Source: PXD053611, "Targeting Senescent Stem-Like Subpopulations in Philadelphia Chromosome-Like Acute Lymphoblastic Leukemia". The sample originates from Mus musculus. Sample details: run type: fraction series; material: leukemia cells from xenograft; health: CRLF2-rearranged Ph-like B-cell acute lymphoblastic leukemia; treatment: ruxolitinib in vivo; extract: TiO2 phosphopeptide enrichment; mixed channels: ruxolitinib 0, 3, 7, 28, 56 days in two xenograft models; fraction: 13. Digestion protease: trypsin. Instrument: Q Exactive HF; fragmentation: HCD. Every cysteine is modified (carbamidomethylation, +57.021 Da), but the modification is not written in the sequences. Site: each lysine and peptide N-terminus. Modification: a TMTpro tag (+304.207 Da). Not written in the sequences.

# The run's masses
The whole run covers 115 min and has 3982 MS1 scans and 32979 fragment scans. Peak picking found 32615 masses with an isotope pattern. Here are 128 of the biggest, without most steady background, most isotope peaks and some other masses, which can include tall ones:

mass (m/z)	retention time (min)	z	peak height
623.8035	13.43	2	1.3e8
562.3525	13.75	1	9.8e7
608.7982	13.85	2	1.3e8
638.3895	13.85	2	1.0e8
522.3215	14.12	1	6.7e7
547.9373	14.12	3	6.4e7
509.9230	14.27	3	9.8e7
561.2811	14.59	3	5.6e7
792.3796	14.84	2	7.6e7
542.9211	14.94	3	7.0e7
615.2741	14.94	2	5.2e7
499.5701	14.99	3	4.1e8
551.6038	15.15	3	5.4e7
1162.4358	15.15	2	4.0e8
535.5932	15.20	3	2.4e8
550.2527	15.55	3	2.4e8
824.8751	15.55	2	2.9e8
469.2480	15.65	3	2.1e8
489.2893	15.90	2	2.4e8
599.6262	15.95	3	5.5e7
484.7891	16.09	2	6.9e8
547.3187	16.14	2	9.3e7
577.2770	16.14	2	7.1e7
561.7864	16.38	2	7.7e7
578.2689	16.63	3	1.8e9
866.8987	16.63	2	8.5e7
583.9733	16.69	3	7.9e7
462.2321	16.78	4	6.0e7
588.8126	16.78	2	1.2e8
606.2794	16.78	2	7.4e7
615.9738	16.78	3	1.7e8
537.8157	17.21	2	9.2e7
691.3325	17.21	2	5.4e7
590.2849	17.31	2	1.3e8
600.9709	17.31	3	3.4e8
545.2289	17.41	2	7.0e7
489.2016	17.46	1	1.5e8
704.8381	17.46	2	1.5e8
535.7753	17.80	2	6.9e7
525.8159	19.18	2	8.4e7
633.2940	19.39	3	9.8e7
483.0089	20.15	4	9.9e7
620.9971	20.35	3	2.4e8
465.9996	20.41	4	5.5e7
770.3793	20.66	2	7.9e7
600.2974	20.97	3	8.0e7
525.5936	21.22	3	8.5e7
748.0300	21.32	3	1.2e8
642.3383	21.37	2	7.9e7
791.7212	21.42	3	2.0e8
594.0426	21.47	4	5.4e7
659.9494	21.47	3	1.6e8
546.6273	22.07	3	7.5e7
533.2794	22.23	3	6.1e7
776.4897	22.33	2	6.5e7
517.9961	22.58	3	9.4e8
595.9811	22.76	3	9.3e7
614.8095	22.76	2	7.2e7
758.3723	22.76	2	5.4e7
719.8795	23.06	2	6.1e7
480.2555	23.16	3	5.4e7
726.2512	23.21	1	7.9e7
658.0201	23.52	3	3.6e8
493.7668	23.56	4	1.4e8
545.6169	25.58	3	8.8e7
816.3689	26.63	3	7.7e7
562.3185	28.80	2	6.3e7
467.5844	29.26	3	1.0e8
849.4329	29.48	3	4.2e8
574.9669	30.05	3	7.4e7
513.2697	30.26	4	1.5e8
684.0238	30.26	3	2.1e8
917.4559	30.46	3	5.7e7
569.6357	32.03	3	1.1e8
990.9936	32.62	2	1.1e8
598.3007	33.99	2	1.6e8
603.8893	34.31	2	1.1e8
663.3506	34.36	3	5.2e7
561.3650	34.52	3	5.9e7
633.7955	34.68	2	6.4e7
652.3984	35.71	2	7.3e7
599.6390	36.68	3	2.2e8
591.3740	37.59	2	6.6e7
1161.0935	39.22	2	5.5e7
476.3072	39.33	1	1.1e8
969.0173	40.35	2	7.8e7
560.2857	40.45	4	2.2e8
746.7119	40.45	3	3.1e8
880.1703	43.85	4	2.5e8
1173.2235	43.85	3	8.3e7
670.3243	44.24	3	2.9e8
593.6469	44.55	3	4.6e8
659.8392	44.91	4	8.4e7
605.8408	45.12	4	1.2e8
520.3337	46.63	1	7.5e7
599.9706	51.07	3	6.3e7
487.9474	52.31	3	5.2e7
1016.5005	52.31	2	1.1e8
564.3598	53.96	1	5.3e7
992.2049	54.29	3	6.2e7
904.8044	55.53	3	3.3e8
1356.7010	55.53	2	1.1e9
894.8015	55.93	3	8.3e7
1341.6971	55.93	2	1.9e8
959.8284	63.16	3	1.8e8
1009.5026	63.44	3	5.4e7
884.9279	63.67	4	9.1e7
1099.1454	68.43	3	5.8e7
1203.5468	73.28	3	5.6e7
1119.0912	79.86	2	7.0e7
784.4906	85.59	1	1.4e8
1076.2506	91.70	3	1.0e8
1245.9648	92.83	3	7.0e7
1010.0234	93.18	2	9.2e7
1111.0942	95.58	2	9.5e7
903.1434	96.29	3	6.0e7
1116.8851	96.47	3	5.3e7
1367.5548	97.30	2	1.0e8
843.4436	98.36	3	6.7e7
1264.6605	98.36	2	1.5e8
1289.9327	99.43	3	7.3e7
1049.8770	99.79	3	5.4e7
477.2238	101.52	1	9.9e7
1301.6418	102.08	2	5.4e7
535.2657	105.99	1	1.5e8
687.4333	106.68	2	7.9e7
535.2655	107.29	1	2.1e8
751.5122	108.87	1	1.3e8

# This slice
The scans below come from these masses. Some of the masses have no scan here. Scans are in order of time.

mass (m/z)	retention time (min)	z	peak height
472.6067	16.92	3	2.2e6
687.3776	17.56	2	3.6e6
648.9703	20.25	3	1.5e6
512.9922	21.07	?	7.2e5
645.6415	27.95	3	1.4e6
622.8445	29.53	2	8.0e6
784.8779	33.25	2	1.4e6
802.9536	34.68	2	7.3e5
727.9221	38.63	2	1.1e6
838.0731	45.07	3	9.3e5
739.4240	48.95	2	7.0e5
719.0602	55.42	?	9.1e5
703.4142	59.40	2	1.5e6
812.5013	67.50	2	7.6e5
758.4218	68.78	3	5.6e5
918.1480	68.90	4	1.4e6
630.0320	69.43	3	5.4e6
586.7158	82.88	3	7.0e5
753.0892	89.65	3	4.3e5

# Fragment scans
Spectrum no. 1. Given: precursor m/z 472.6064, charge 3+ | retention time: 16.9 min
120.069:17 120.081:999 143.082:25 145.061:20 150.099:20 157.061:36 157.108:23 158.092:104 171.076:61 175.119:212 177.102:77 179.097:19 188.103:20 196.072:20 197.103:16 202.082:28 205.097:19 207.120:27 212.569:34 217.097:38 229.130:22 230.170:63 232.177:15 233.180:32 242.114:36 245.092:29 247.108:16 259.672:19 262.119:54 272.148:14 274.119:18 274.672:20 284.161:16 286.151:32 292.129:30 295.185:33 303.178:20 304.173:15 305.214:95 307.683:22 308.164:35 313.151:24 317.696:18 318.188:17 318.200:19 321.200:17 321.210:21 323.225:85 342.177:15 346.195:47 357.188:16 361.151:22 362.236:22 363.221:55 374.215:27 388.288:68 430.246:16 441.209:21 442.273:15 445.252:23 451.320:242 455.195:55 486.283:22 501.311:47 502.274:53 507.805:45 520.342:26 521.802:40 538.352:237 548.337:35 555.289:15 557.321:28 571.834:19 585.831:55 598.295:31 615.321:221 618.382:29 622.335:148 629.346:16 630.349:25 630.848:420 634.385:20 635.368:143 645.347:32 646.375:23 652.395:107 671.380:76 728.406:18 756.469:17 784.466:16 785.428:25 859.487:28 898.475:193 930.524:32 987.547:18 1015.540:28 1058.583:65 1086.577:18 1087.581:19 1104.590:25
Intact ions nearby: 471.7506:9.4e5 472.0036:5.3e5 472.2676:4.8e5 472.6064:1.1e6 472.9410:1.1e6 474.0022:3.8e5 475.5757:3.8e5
Explained peaks:
175.119,y1+ +R
303.178,y3+ +GA
374.215,y4+ +A
445.252,y5+ +A
502.274,y6+ +G
615.321,y7+ +P[Oxidation]
308.164,y7++
728.406,y8+ +L
785.428,y9+ +G
898.475,y10+ +P[Oxidation]
362.236,b1+ +G
259.672,b2++ +R
486.283,b7++
521.802,b8++ +A
557.321,b9++ +A
585.831,b10++ +G
157.108,y1-H2O+
158.092,y1-NH3+
229.130,y2-NH3+
286.151,y3-NH3+
357.188,y4-NH3+
179.097,y4-NH3++
598.295,y7-NH3+
501.311,b2-NH3+
307.683,b3-NH3++
671.380,b4-NH3+
784.466,b5-NH3+
242.114,P[Oxidation]GA internal
284.161,P[Oxidation]GL internal
313.151,P[Oxidation]GAA internal
441.209,P[Oxidation]GAAGA internal
305.214,whole tag
Top hit: GRP[Oxidation]GLP[Oxidation]GAAGAR, probability 90%

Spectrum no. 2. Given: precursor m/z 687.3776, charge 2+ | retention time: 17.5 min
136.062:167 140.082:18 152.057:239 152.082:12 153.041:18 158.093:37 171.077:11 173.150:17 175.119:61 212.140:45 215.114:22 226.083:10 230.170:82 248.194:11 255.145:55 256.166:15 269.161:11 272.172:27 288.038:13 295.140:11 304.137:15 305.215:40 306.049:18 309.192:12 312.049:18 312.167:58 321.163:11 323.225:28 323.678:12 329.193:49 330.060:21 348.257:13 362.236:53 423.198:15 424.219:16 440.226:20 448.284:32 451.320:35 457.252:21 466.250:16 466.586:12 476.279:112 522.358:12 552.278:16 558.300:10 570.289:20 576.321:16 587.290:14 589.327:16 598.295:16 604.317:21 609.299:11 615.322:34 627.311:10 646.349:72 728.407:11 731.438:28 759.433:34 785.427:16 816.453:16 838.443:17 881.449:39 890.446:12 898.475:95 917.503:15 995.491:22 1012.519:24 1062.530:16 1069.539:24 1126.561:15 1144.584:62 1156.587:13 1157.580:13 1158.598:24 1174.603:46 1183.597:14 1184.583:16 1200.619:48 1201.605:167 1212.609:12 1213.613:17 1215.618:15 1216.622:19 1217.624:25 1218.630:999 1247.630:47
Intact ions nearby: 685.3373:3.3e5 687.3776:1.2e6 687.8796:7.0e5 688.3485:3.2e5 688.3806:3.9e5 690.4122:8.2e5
Explained peaks:
175.119,y1+ +R
272.172,y2+ +P
329.193,y3+ +G
457.252,y4+ +Q
558.300,y5+ +T
615.322,y6+ +G
728.407,y7+ +I
785.427,y8+ +G
898.475,y9+ +P[Oxidation]
1012.519,y10+ +N
362.236,b1+ +G
476.279,b2+ +N
589.327,b3+ +P[Oxidation]
646.349,b4+ +G
759.433,b5+ +I
816.453,b6+ +G
917.503,b7+ +T
158.093,y1-NH3+
255.145,y2-NH3+
312.167,y3-NH3+
440.226,y4-NH3+
598.295,y6-NH3+
881.449,y9-NH3+
995.491,y10-NH3+
448.284,a2+
731.438,a5+
570.289,P[Oxidation]GIGTQ internal
305.215,whole tag
Top hit: GNP[Oxidation]GIGTQGPR, probability 90%

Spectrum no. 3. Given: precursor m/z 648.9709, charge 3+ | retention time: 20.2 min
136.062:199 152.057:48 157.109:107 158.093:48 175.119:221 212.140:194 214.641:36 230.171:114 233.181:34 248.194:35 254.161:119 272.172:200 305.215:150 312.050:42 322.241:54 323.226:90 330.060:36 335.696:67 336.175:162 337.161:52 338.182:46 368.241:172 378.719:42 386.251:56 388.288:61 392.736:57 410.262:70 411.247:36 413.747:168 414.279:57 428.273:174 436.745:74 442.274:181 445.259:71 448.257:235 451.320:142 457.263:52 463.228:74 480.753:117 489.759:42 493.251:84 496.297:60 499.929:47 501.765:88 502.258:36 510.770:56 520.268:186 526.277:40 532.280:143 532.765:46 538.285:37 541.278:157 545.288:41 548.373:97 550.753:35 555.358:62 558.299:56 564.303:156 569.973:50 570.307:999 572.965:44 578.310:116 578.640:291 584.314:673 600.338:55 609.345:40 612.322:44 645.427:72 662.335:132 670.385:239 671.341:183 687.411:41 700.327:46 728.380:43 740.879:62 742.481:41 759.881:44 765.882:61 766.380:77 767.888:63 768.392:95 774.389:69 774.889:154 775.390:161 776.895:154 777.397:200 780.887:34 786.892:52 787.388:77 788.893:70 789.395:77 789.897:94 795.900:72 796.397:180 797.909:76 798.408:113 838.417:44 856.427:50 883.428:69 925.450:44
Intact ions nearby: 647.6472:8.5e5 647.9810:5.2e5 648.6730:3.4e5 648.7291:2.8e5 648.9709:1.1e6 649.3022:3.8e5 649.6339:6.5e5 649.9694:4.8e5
Explained peaks:
175.119,y1+ +R
272.172,y2+ +P
428.273,y3+ +R
214.641,y3++
442.274,b1+ +H
555.358,b2+ +L
670.385,b3+ +D
335.696,b3++
413.747,b4++ +R
157.109,y1-H2O+
158.093,y1-NH3+
254.161,y2-H2O+
410.262,y3-H2O+
411.247,y3-NH3+
448.257,b5-H3PO4++
414.279,a1+
305.215,whole tag
Top hit: HLDRS[Phospho]PES[Phospho]ERPR via the M+2 peak, probability 99%

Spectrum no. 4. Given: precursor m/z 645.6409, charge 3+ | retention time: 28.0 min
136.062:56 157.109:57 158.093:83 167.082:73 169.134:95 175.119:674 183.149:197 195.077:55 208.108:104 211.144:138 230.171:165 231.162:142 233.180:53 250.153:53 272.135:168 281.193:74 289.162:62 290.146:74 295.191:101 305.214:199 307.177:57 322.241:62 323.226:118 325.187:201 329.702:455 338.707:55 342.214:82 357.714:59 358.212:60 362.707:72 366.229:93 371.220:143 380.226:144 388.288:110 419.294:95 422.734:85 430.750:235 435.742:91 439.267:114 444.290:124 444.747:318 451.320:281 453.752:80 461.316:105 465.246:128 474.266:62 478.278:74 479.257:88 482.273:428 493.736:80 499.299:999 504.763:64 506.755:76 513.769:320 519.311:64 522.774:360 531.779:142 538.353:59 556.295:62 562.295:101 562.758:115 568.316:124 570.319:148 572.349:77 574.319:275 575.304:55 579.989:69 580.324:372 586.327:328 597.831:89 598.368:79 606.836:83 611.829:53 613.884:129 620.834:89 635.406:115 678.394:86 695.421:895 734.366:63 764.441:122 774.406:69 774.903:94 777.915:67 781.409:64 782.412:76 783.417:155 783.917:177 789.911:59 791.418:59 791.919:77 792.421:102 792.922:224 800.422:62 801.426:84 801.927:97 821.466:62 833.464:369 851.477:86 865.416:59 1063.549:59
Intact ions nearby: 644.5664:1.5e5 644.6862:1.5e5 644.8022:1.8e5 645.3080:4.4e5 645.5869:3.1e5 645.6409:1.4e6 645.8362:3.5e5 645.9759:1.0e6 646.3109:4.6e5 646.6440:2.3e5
Explained peaks:
175.119,y1+ +R
289.162,y2+ +N
499.299,y4+ +PL
250.153,y4++
598.368,y5+ +V
695.421,y6+ +P
461.316,b1+ +R
231.162,b1++
295.191,b2++ +Q
493.736,b5++ +S[Phospho]TE
157.109,y1-H2O+
158.093,y1-NH3+
272.135,y2-NH3+
482.273,y4-NH3+
678.394,y6-NH3+
764.441,y7-H3PO4+
851.477,y8-H3PO4+
572.349,b2-NH3+
329.702,b3-H3PO4++
380.226,b4-H3PO4++
444.747,b5-H3PO4++
325.187,PLN internal
305.214,whole tag
Top hit: RQS[Phospho]TESS[Phospho]PVPLNR, probability 75% or RQST[Phospho]ESS[Phospho]PVPLNR, probability 20%

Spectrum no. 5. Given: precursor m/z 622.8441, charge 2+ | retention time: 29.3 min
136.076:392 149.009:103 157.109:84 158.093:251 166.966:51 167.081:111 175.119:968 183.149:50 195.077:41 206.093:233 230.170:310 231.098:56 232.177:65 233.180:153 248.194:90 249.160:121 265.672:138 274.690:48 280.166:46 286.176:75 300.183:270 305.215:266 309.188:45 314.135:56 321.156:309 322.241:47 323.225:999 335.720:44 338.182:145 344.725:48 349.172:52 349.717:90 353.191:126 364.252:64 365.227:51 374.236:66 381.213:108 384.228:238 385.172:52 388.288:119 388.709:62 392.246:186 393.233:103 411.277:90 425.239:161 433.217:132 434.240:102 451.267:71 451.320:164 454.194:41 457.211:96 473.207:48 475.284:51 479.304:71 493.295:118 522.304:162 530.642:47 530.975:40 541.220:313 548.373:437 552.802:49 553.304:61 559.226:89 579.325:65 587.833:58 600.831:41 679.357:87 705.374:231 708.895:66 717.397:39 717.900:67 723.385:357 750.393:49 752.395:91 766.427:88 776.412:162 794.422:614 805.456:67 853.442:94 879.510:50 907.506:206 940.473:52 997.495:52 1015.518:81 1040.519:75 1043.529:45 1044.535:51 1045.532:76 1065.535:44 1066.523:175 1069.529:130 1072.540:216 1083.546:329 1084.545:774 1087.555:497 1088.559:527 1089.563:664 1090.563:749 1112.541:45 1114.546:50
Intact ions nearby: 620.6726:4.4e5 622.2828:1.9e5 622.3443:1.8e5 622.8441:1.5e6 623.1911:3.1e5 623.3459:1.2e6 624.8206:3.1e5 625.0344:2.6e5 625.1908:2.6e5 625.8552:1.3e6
Explained peaks:
175.119,y1+ +R
338.182,y2+ +Y
451.267,y3+ +L
522.304,y4+ +A
752.395,y6+ +ET
853.442,y7+ +T
392.246,b1+ +S
493.295,b2+ +T
723.385,b4+ +ET
794.422,b5+ +A
907.506,b6+ +L
157.109,y1-H2O+
158.093,y1-NH3+
321.156,y2-NH3+
434.240,y3-NH3+
475.284,b2-H2O+
705.374,b4-H2O+
776.412,b5-H2O+
364.252,a1+
766.427,a5+
879.510,a6+
286.176,TAL internal
136.076,imm Y
305.215,whole tag
Top hit: STETALYR, probability 99%

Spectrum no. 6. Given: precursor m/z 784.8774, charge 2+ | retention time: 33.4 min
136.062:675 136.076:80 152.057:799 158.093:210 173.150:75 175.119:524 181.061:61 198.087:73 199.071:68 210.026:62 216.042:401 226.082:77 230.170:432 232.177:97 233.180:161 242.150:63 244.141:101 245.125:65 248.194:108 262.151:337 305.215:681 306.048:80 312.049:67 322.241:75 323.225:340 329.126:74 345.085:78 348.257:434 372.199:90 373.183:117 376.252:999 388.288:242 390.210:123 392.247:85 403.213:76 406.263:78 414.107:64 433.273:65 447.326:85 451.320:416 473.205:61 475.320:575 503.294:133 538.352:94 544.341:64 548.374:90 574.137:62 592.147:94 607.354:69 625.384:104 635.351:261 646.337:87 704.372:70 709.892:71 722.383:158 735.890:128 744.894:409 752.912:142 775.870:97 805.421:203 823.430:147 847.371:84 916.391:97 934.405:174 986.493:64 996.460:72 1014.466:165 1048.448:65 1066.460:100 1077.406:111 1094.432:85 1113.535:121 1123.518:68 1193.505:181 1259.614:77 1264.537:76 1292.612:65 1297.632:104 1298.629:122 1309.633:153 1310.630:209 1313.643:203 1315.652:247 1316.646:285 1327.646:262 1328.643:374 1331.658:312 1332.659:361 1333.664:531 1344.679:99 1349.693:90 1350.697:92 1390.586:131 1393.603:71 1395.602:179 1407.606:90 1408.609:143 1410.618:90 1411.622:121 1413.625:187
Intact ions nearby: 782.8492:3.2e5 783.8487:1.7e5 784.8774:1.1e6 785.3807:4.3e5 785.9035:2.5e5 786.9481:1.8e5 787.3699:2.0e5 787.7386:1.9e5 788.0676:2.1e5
Explained peaks:
175.119,y1+ +R
262.151,y2+ +S
390.210,y3+ +Q
503.294,y4+ +L
847.371,y6+ +TY[Phospho]
934.405,y7+ +S
1094.432,y8+ +C
1193.505,y9+ +V
376.252,b1+ +A
475.320,b2+ +V
635.351,b3+ +C
722.383,b4+ +S
823.430,b5+ +T
1066.460,b6+ +Y[Phospho]
158.093,y1-NH3+
244.141,y2-H2O+
245.125,y2-NH3+
372.199,y3-H2O+
373.183,y3-NH3+
916.391,y7-H2O+
1077.406,y8-NH3+
704.372,b4-H2O+
805.421,b5-H2O+
1048.448,b6-H2O+
348.257,a1+
447.326,a2+
607.354,a3+
735.890,precursor-H3PO4++
775.870,precursor-H2O++
592.147,CSTY[Phospho] internal
136.076,imm Y
216.042,imm Y(ph)
305.215,whole tag
Top hit: AVCSTY[Phospho]LQSR, probability 99%

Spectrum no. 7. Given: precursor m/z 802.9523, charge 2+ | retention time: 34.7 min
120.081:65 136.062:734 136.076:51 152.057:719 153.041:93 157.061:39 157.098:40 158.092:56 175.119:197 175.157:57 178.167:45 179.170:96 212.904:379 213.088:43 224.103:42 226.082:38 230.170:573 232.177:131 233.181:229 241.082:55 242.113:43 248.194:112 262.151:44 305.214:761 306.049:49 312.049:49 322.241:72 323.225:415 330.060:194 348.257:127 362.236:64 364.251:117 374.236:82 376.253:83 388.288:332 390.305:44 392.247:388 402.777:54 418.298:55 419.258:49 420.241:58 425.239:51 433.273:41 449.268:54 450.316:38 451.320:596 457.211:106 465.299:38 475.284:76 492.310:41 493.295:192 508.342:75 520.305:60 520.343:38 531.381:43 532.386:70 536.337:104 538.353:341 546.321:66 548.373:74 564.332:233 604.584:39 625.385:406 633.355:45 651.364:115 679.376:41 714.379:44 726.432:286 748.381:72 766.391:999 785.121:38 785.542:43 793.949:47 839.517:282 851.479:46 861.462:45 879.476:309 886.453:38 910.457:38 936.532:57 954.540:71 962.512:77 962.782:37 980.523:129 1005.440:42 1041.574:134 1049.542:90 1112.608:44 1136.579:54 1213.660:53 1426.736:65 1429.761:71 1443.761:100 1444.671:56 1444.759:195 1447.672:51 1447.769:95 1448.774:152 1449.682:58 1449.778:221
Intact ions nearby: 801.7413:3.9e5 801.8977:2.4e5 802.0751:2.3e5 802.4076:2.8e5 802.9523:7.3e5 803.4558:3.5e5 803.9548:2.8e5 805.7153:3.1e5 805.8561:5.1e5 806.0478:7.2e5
Explained peaks:
451.320,y1+ +K
538.353,y2+ +S
625.385,y3+ +S
726.432,y4+ +T
839.517,y5+ +L
954.540,y6+ +D
1041.574,y7+ +S
1112.608,y8+ +A
1213.660,y9+ +T
392.247,b1+ +S
493.295,b2+ +T
564.332,b3+ +A
651.364,b4+ +S
766.391,b5+ +D
879.476,b6+ +L
980.523,b7+ +T
520.343,y2-H2O+
936.532,y6-H2O+
475.284,b2-H2O+
546.321,b3-H2O+
633.355,b4-H2O+
748.381,b5-H2O+
861.462,b6-H2O+
962.512,b7-H2O+
1049.542,b8-H2O+
1136.579,b9-H2O+
364.251,a1+
465.299,a2+
536.337,a3+
851.479,a6+
793.949,precursor-H2O++
305.214,whole tag
Top hit: STASDLTSSK, probability 99%

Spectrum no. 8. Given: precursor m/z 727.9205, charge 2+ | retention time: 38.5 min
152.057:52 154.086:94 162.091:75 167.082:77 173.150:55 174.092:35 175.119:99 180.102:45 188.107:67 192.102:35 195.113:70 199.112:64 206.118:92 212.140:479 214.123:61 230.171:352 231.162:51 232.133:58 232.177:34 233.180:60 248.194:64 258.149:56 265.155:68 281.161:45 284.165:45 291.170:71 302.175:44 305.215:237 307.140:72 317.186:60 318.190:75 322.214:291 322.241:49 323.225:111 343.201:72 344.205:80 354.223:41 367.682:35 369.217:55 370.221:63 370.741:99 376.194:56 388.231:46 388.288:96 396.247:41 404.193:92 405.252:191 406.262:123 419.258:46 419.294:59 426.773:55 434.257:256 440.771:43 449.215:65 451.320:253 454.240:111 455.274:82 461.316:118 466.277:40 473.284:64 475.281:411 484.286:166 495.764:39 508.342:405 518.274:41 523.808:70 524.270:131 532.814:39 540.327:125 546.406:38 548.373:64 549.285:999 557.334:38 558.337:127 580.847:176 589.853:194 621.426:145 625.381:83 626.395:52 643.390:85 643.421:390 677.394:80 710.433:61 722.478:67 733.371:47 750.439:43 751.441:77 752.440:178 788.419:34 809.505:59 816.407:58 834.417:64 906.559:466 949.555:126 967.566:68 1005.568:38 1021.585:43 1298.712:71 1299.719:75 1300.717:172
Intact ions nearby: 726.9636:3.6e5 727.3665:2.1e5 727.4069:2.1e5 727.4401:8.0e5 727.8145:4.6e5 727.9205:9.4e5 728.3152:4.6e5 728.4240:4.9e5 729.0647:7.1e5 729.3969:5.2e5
Explained peaks:
451.320,y1+ +K
508.342,y2+ +G
621.426,y3+ +L
722.478,y4+ +T
809.505,y5+ +S
906.559,y6+ +P
1021.585,y7+ +D
434.257,b1+ +E
549.285,b2+ +D
733.371,b4+ +PS
834.417,b5+ +T
396.247,y5-H2O++
816.407,b5-H2O+
406.262,a1+
305.215,whole tag
Top hit: EDPSTLGK, probability 99%

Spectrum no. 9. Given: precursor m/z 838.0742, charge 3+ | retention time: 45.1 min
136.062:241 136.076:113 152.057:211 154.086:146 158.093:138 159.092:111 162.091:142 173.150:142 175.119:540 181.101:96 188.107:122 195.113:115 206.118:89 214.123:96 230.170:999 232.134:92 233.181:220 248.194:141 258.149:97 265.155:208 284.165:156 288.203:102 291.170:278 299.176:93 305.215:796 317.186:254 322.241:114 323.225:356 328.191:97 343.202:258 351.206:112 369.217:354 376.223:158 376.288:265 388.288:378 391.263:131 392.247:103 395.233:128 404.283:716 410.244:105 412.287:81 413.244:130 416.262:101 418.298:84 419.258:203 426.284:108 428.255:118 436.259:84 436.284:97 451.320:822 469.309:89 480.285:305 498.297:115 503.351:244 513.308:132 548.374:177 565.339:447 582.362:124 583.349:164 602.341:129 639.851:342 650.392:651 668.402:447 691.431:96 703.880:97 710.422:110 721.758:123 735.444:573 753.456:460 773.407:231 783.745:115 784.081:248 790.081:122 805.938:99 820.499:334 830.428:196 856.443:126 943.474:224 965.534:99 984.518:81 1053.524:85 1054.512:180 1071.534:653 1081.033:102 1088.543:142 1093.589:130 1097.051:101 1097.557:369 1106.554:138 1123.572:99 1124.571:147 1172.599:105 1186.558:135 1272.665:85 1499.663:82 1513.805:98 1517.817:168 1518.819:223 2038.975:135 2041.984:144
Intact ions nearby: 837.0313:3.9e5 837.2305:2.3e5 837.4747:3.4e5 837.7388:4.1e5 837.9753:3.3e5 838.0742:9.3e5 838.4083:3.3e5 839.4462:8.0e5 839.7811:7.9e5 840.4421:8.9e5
Explained peaks:
175.119,y1+ +R
288.203,y2+ +I
416.262,y3+ +Q
602.341,y4+ +W
773.407,y6+ +GN
419.258,b1+ +N
426.284,b2++ +K
158.093,y1-NH3+
856.443,y7-CH4SO+
943.474,y8-CH4SO+
1071.534,y9-CH4SO+
1186.558,y10-CH4SO+
639.851,b6-H3PO4++
703.880,b7-H3PO4++
391.263,a1+
159.092,imm W
305.215,whole tag
Top hit: NKS[Phospho]NEDQSM[Oxidation]GNWQIR via the M+1 peak, probability 70% or another sequence or form, probability 30%

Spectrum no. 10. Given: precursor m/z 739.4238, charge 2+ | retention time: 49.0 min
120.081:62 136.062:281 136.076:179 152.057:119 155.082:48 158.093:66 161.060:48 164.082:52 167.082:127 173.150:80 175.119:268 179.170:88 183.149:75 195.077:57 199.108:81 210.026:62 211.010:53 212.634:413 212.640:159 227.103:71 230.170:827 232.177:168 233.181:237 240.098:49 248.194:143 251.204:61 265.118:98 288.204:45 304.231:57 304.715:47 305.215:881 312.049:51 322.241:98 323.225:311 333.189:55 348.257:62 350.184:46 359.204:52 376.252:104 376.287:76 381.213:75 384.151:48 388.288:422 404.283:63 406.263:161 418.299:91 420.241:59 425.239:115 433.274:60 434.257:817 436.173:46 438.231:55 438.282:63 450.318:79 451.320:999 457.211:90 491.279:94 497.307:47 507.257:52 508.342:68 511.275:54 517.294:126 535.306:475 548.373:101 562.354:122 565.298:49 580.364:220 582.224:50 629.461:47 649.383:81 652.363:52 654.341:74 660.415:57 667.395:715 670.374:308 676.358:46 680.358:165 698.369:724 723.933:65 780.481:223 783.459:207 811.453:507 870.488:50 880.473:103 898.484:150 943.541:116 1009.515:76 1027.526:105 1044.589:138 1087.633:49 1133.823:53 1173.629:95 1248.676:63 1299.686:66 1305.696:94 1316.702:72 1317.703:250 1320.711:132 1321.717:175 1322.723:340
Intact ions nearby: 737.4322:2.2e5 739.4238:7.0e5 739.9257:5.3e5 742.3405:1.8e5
Explained peaks:
451.320,y1+ +K
580.364,y2+ +E
667.395,y3+ +S
780.481,y4+ +L
943.541,y5+ +Y
1044.589,y6+ +T
434.257,b1+ +E
535.306,b2+ +T
698.369,b3+ +Y
811.453,b4+ +L
898.484,b5+ +S
1027.526,b6+ +E
562.354,y2-H2O+
649.383,y3-H2O+
517.294,b2-H2O+
680.358,b3-H2O+
880.473,b5-H2O+
1009.515,b6-H2O+
406.263,a1+
670.374,a3+
783.459,a4+
870.488,a5+
265.118,TY internal
136.076,imm Y
305.215,whole tag
Top hit: ETYLSEK, probability 99%

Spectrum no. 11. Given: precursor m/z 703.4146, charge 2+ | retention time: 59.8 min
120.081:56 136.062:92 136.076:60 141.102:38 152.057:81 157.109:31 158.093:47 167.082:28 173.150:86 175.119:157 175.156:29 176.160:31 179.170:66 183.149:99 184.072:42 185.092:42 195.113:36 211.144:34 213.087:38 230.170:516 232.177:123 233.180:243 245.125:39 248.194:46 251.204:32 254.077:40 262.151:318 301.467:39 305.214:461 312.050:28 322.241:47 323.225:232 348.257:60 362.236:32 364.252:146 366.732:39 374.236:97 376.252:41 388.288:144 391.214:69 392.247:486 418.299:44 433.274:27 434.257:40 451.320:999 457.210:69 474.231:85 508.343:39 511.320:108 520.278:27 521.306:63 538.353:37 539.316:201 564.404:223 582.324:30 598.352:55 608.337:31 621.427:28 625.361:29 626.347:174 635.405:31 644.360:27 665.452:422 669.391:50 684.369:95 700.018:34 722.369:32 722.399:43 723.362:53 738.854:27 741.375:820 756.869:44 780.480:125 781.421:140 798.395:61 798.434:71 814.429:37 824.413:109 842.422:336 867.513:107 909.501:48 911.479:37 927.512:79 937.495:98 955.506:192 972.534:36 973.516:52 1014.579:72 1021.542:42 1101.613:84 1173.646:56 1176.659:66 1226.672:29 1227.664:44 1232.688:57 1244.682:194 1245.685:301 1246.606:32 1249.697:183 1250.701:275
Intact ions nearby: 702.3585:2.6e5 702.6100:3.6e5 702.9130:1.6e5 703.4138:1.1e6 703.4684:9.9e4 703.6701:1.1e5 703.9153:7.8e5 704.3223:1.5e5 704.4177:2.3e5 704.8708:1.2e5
Explained peaks:
451.320,y1+ +K
564.404,y2+ +L
665.452,y3+ +T
780.480,y4+ +D
867.513,y5+ +S
434.257,y5++
1014.579,y6+ +F
392.247,b1+ +S
539.316,b2+ +F
626.347,b3+ +S
741.375,b4+ +D
842.422,b5+ +T
955.506,b6+ +L
521.306,b2-H2O+
608.337,b3-H2O+
723.362,b4-H2O+
824.413,b5-H2O+
937.495,b6-H2O+
364.252,a1+
511.320,a2+
598.352,a3+
814.429,a5+
927.512,a6+
120.081,imm F
305.214,whole tag
Top hit: SFSDTLK, probability 99%

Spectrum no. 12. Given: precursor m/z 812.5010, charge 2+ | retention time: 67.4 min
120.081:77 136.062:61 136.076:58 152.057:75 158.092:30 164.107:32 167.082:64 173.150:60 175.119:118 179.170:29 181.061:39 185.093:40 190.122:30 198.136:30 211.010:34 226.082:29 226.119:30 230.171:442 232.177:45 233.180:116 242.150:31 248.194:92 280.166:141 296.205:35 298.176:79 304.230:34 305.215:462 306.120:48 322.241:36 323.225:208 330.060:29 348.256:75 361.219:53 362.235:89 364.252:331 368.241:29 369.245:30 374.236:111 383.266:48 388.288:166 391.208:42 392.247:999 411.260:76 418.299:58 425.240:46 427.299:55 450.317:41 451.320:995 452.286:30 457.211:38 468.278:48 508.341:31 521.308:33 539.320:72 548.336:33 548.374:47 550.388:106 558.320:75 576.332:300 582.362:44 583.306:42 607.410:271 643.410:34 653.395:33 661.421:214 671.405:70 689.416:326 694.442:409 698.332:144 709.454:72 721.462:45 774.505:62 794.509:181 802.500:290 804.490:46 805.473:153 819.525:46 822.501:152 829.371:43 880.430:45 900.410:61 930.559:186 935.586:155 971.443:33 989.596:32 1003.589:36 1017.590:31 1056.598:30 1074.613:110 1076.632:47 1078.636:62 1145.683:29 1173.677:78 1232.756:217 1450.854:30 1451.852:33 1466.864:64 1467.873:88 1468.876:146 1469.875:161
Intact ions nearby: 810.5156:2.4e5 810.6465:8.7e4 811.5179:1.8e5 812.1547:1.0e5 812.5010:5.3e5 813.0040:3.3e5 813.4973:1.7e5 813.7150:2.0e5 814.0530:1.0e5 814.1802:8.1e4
Explained peaks:
451.320,y1+ +K
550.388,y2+ +V
607.410,y3+ +G
694.442,y4+ +S
822.501,y5+ +Q
935.586,y6+ +L
1232.756,y9+ +PSL
392.247,b1+ +S
576.332,b3+ +PS
689.416,b4+ +L
802.500,b5+ +L
930.559,b6+ +Q
1017.590,b7+ +S
1074.613,b8+ +G
1173.677,b9+ +V
804.490,y5-H2O+
805.473,y5-NH3+
558.320,b3-H2O+
671.405,b4-H2O+
1056.598,b8-H2O+
364.252,a1+
548.336,a3+
661.421,a4+
774.505,a5+
989.596,a7+
1145.683,a9+
167.082,PS-H2O internal
185.093,PS internal
242.150,LQ internal
280.166,PSL-H2O internal
298.176,PSL internal
411.260,PSLL internal
539.320,PSLLQ internal
305.215,whole tag
Top hit: SPSLLQSGVK, probability 99%

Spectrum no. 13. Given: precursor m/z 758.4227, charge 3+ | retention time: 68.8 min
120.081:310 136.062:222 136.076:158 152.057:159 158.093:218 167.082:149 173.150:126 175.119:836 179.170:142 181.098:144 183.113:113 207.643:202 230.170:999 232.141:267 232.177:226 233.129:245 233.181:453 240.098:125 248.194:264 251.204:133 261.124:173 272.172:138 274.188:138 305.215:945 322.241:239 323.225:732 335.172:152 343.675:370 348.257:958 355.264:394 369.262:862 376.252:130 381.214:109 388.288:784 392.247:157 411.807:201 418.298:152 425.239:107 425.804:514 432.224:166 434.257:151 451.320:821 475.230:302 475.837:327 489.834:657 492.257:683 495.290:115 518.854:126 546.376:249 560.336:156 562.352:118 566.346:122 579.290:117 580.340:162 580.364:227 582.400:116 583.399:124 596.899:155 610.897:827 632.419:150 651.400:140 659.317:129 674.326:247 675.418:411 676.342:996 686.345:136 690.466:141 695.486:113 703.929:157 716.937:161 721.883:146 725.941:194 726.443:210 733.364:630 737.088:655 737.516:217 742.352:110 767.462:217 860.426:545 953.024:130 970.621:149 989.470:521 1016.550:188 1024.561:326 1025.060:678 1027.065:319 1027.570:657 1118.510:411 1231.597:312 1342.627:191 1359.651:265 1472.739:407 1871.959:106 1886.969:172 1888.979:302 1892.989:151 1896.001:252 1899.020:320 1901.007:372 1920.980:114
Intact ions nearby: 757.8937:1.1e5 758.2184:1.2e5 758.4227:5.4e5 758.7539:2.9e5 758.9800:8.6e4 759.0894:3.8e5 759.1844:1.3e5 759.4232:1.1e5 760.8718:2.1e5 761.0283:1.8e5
Explained peaks:
175.119,y1+ +R
232.141,y2+ +G
492.257,y4+ +PY
579.290,y5+ +S
676.342,y6+ +P
737.516,b1+ +K
369.262,b1++
425.804,b2++ +L
489.834,b3++ +Q
546.376,b4++ +L
610.897,b5++ +E
675.418,b6++ +E
725.941,b7++ +T
158.093,y1-NH3+
475.230,y4-NH3+
659.317,y6-NH3+
860.426,y8-CH4SO+
989.470,y9-CH4SO+
1118.510,y10-CH4SO+
1231.597,y11-CH4SO+
1359.651,y12-CH4SO+
1472.739,y13-CH4SO+
716.937,b7-H2O++
737.088,precursor-CH4SO+++
136.076,imm Y
305.215,whole tag
726.443,b7++ 13C
Top hit: KLQLEETM[Oxidation]PSPYGR, probability 99%

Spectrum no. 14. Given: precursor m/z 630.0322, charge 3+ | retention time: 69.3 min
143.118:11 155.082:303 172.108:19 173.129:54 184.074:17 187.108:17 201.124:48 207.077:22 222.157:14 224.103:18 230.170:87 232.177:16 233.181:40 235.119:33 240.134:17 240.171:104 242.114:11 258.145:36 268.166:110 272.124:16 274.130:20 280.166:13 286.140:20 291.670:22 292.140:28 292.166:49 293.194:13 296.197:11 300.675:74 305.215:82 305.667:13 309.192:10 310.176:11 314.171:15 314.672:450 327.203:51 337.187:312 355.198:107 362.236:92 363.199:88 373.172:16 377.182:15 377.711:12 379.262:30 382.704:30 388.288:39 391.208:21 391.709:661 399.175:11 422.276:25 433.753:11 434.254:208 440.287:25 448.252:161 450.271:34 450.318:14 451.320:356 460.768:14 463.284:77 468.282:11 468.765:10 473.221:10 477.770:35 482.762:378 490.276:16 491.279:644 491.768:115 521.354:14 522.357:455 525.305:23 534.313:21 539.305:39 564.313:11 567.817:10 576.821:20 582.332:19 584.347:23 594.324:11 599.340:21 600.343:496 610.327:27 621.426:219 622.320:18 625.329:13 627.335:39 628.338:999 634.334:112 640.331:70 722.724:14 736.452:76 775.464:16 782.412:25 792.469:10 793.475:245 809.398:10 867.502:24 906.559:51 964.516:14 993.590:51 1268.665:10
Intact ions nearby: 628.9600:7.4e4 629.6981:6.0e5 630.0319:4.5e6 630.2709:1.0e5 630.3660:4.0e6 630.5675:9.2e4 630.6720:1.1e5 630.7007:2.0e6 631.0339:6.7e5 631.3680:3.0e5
Explained peaks:
451.320,y1+ +K
522.357,y2+ +A
621.426,y3+ +V
736.452,y4+ +D
793.475,y5+ +G
906.559,y6+ +I
993.590,y7+ +S
362.236,b1+ +G
491.279,b2+ +E
628.338,b3+ +H
314.672,b3++
363.199,b4++ +P
782.412,b5+ +G
391.709,b5++
448.252,b6++ +L
491.768,b7++ +S
576.821,b9++ +IG
634.334,b10++ +D
775.464,y5-H2O+
610.327,b3-H2O+
305.667,b3-H2O++
382.704,b5-H2O++
964.516,b7-H2O+
482.762,b7-H2O++
539.305,b8-H2O++
567.817,b9-H2O++
625.329,b10-H2O++
463.284,a2+
600.343,a3+
155.082,PG internal
173.129,LS-CO internal
201.124,LS internal
235.119,HP internal
240.134,GLS-H2O internal
258.145,GLS internal
268.166,PGL internal
272.124,GDV internal
286.140,IGD internal
292.140,HPG internal
355.198,PGLS internal
373.172,SIGD internal
468.282,PGLSI internal
525.305,PGLSIG internal
305.215,whole tag
Top hit: GEHPGLSIGDVAK, probability 99%

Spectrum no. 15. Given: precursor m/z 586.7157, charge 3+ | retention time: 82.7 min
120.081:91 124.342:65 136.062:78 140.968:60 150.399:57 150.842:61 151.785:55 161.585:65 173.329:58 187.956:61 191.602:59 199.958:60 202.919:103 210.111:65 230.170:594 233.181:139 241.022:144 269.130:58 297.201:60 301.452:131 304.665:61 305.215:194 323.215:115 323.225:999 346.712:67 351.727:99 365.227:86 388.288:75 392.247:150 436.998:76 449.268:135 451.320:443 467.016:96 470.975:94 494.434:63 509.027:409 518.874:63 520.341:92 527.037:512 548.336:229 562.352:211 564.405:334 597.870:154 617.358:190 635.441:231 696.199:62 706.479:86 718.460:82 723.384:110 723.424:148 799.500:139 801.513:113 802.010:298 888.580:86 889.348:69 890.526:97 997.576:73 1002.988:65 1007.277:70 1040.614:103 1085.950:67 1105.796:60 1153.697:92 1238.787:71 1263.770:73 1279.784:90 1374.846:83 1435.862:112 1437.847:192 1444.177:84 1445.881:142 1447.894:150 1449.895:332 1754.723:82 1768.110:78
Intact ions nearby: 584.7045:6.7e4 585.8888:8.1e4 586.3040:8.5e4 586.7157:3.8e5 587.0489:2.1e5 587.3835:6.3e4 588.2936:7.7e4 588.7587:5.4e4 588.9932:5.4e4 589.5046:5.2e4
Explained peaks:
451.320,y1+ +K
564.405,y2+ +I
635.441,y3+ +A
392.247,b1+ +S
449.268,b2+ +G
562.352,b3+ +L
597.870,b6++ +EKA
305.215,whole tag
Top hit: SGLEKAIK, probability 90%

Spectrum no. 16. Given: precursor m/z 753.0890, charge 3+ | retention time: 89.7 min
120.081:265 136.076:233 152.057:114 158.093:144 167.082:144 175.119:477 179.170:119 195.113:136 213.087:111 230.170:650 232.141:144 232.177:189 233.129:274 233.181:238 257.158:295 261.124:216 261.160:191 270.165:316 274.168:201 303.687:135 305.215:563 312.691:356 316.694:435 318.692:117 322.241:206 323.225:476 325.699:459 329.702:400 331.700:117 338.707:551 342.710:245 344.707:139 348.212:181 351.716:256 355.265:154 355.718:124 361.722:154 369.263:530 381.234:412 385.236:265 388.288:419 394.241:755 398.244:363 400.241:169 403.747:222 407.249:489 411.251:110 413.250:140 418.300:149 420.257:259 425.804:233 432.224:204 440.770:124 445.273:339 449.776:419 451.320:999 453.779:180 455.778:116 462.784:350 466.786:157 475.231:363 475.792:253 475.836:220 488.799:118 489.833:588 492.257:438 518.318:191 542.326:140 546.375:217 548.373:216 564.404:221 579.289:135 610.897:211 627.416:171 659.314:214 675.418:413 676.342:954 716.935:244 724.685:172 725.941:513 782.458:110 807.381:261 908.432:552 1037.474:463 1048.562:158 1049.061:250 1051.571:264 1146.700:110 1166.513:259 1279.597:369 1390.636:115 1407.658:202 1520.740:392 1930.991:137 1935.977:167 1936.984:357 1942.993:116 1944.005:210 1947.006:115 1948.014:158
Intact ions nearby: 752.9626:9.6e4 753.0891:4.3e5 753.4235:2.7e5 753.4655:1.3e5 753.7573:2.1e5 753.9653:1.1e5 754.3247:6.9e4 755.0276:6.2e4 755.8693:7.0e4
Compared with scan 13, this peptide measures about 16.00 Da lighter. Recurring here: scan 13's b5++, b6++, b7++, y1+, y2+, y4+, y5+ and y6+.
Explained peaks:
175.119,y1+ +R
232.141,y2+ +G
492.257,y4+ +PY
579.289,y5+ +S
676.342,y6+ +P
807.381,y7+ +M
908.432,y8+ +T
1037.474,y9+ +E
1166.513,y10+ +E
1279.597,y11+ +L
1407.658,y12+ +Q
1520.740,y13+ +L
369.263,b1++ +K
425.804,b2++ +L
489.833,b3++ +Q
546.375,b4++ +L
610.897,b5++ +E
675.418,b6++ +E
725.941,b7++ +T
158.093,y1-NH3+
475.231,y4-NH3+
659.314,y6-NH3+
1390.636,y12-NH3+
716.935,b7-H2O++
782.458,b8-H2O++
136.076,imm Y
305.215,whole tag
Top hit: KLQLEETMPSPYGR, probability 99%

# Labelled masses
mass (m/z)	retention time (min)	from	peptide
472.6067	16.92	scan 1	GRP[Oxidation]GLP[Oxidation]GAAGAR
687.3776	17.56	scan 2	GNP[Oxidation]GIGTQGPR
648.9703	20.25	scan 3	HLDRS[Phospho]PES[Phospho]ERPR via the M+2 peak
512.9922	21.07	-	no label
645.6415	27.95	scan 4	RQS[Phospho]TESS[Phospho]PVPLNR (site uncertain)
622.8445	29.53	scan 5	STETALYR
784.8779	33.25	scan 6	AVCSTY[Phospho]LQSR
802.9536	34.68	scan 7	STASDLTSSK
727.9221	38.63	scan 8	EDPSTLGK
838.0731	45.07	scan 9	NKS[Phospho]NEDQSM[Oxidation]GNWQIR via the M+1 peak (uncertain)
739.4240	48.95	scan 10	ETYLSEK
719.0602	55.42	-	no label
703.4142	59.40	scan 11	SFSDTLK
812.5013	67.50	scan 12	SPSLLQSGVK
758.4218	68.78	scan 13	KLQLEETM[Oxidation]PSPYGR
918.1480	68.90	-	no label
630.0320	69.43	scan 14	GEHPGLSIGDVAK
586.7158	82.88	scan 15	SGLEKAIK
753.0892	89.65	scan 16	KLQLEETMPSPYGR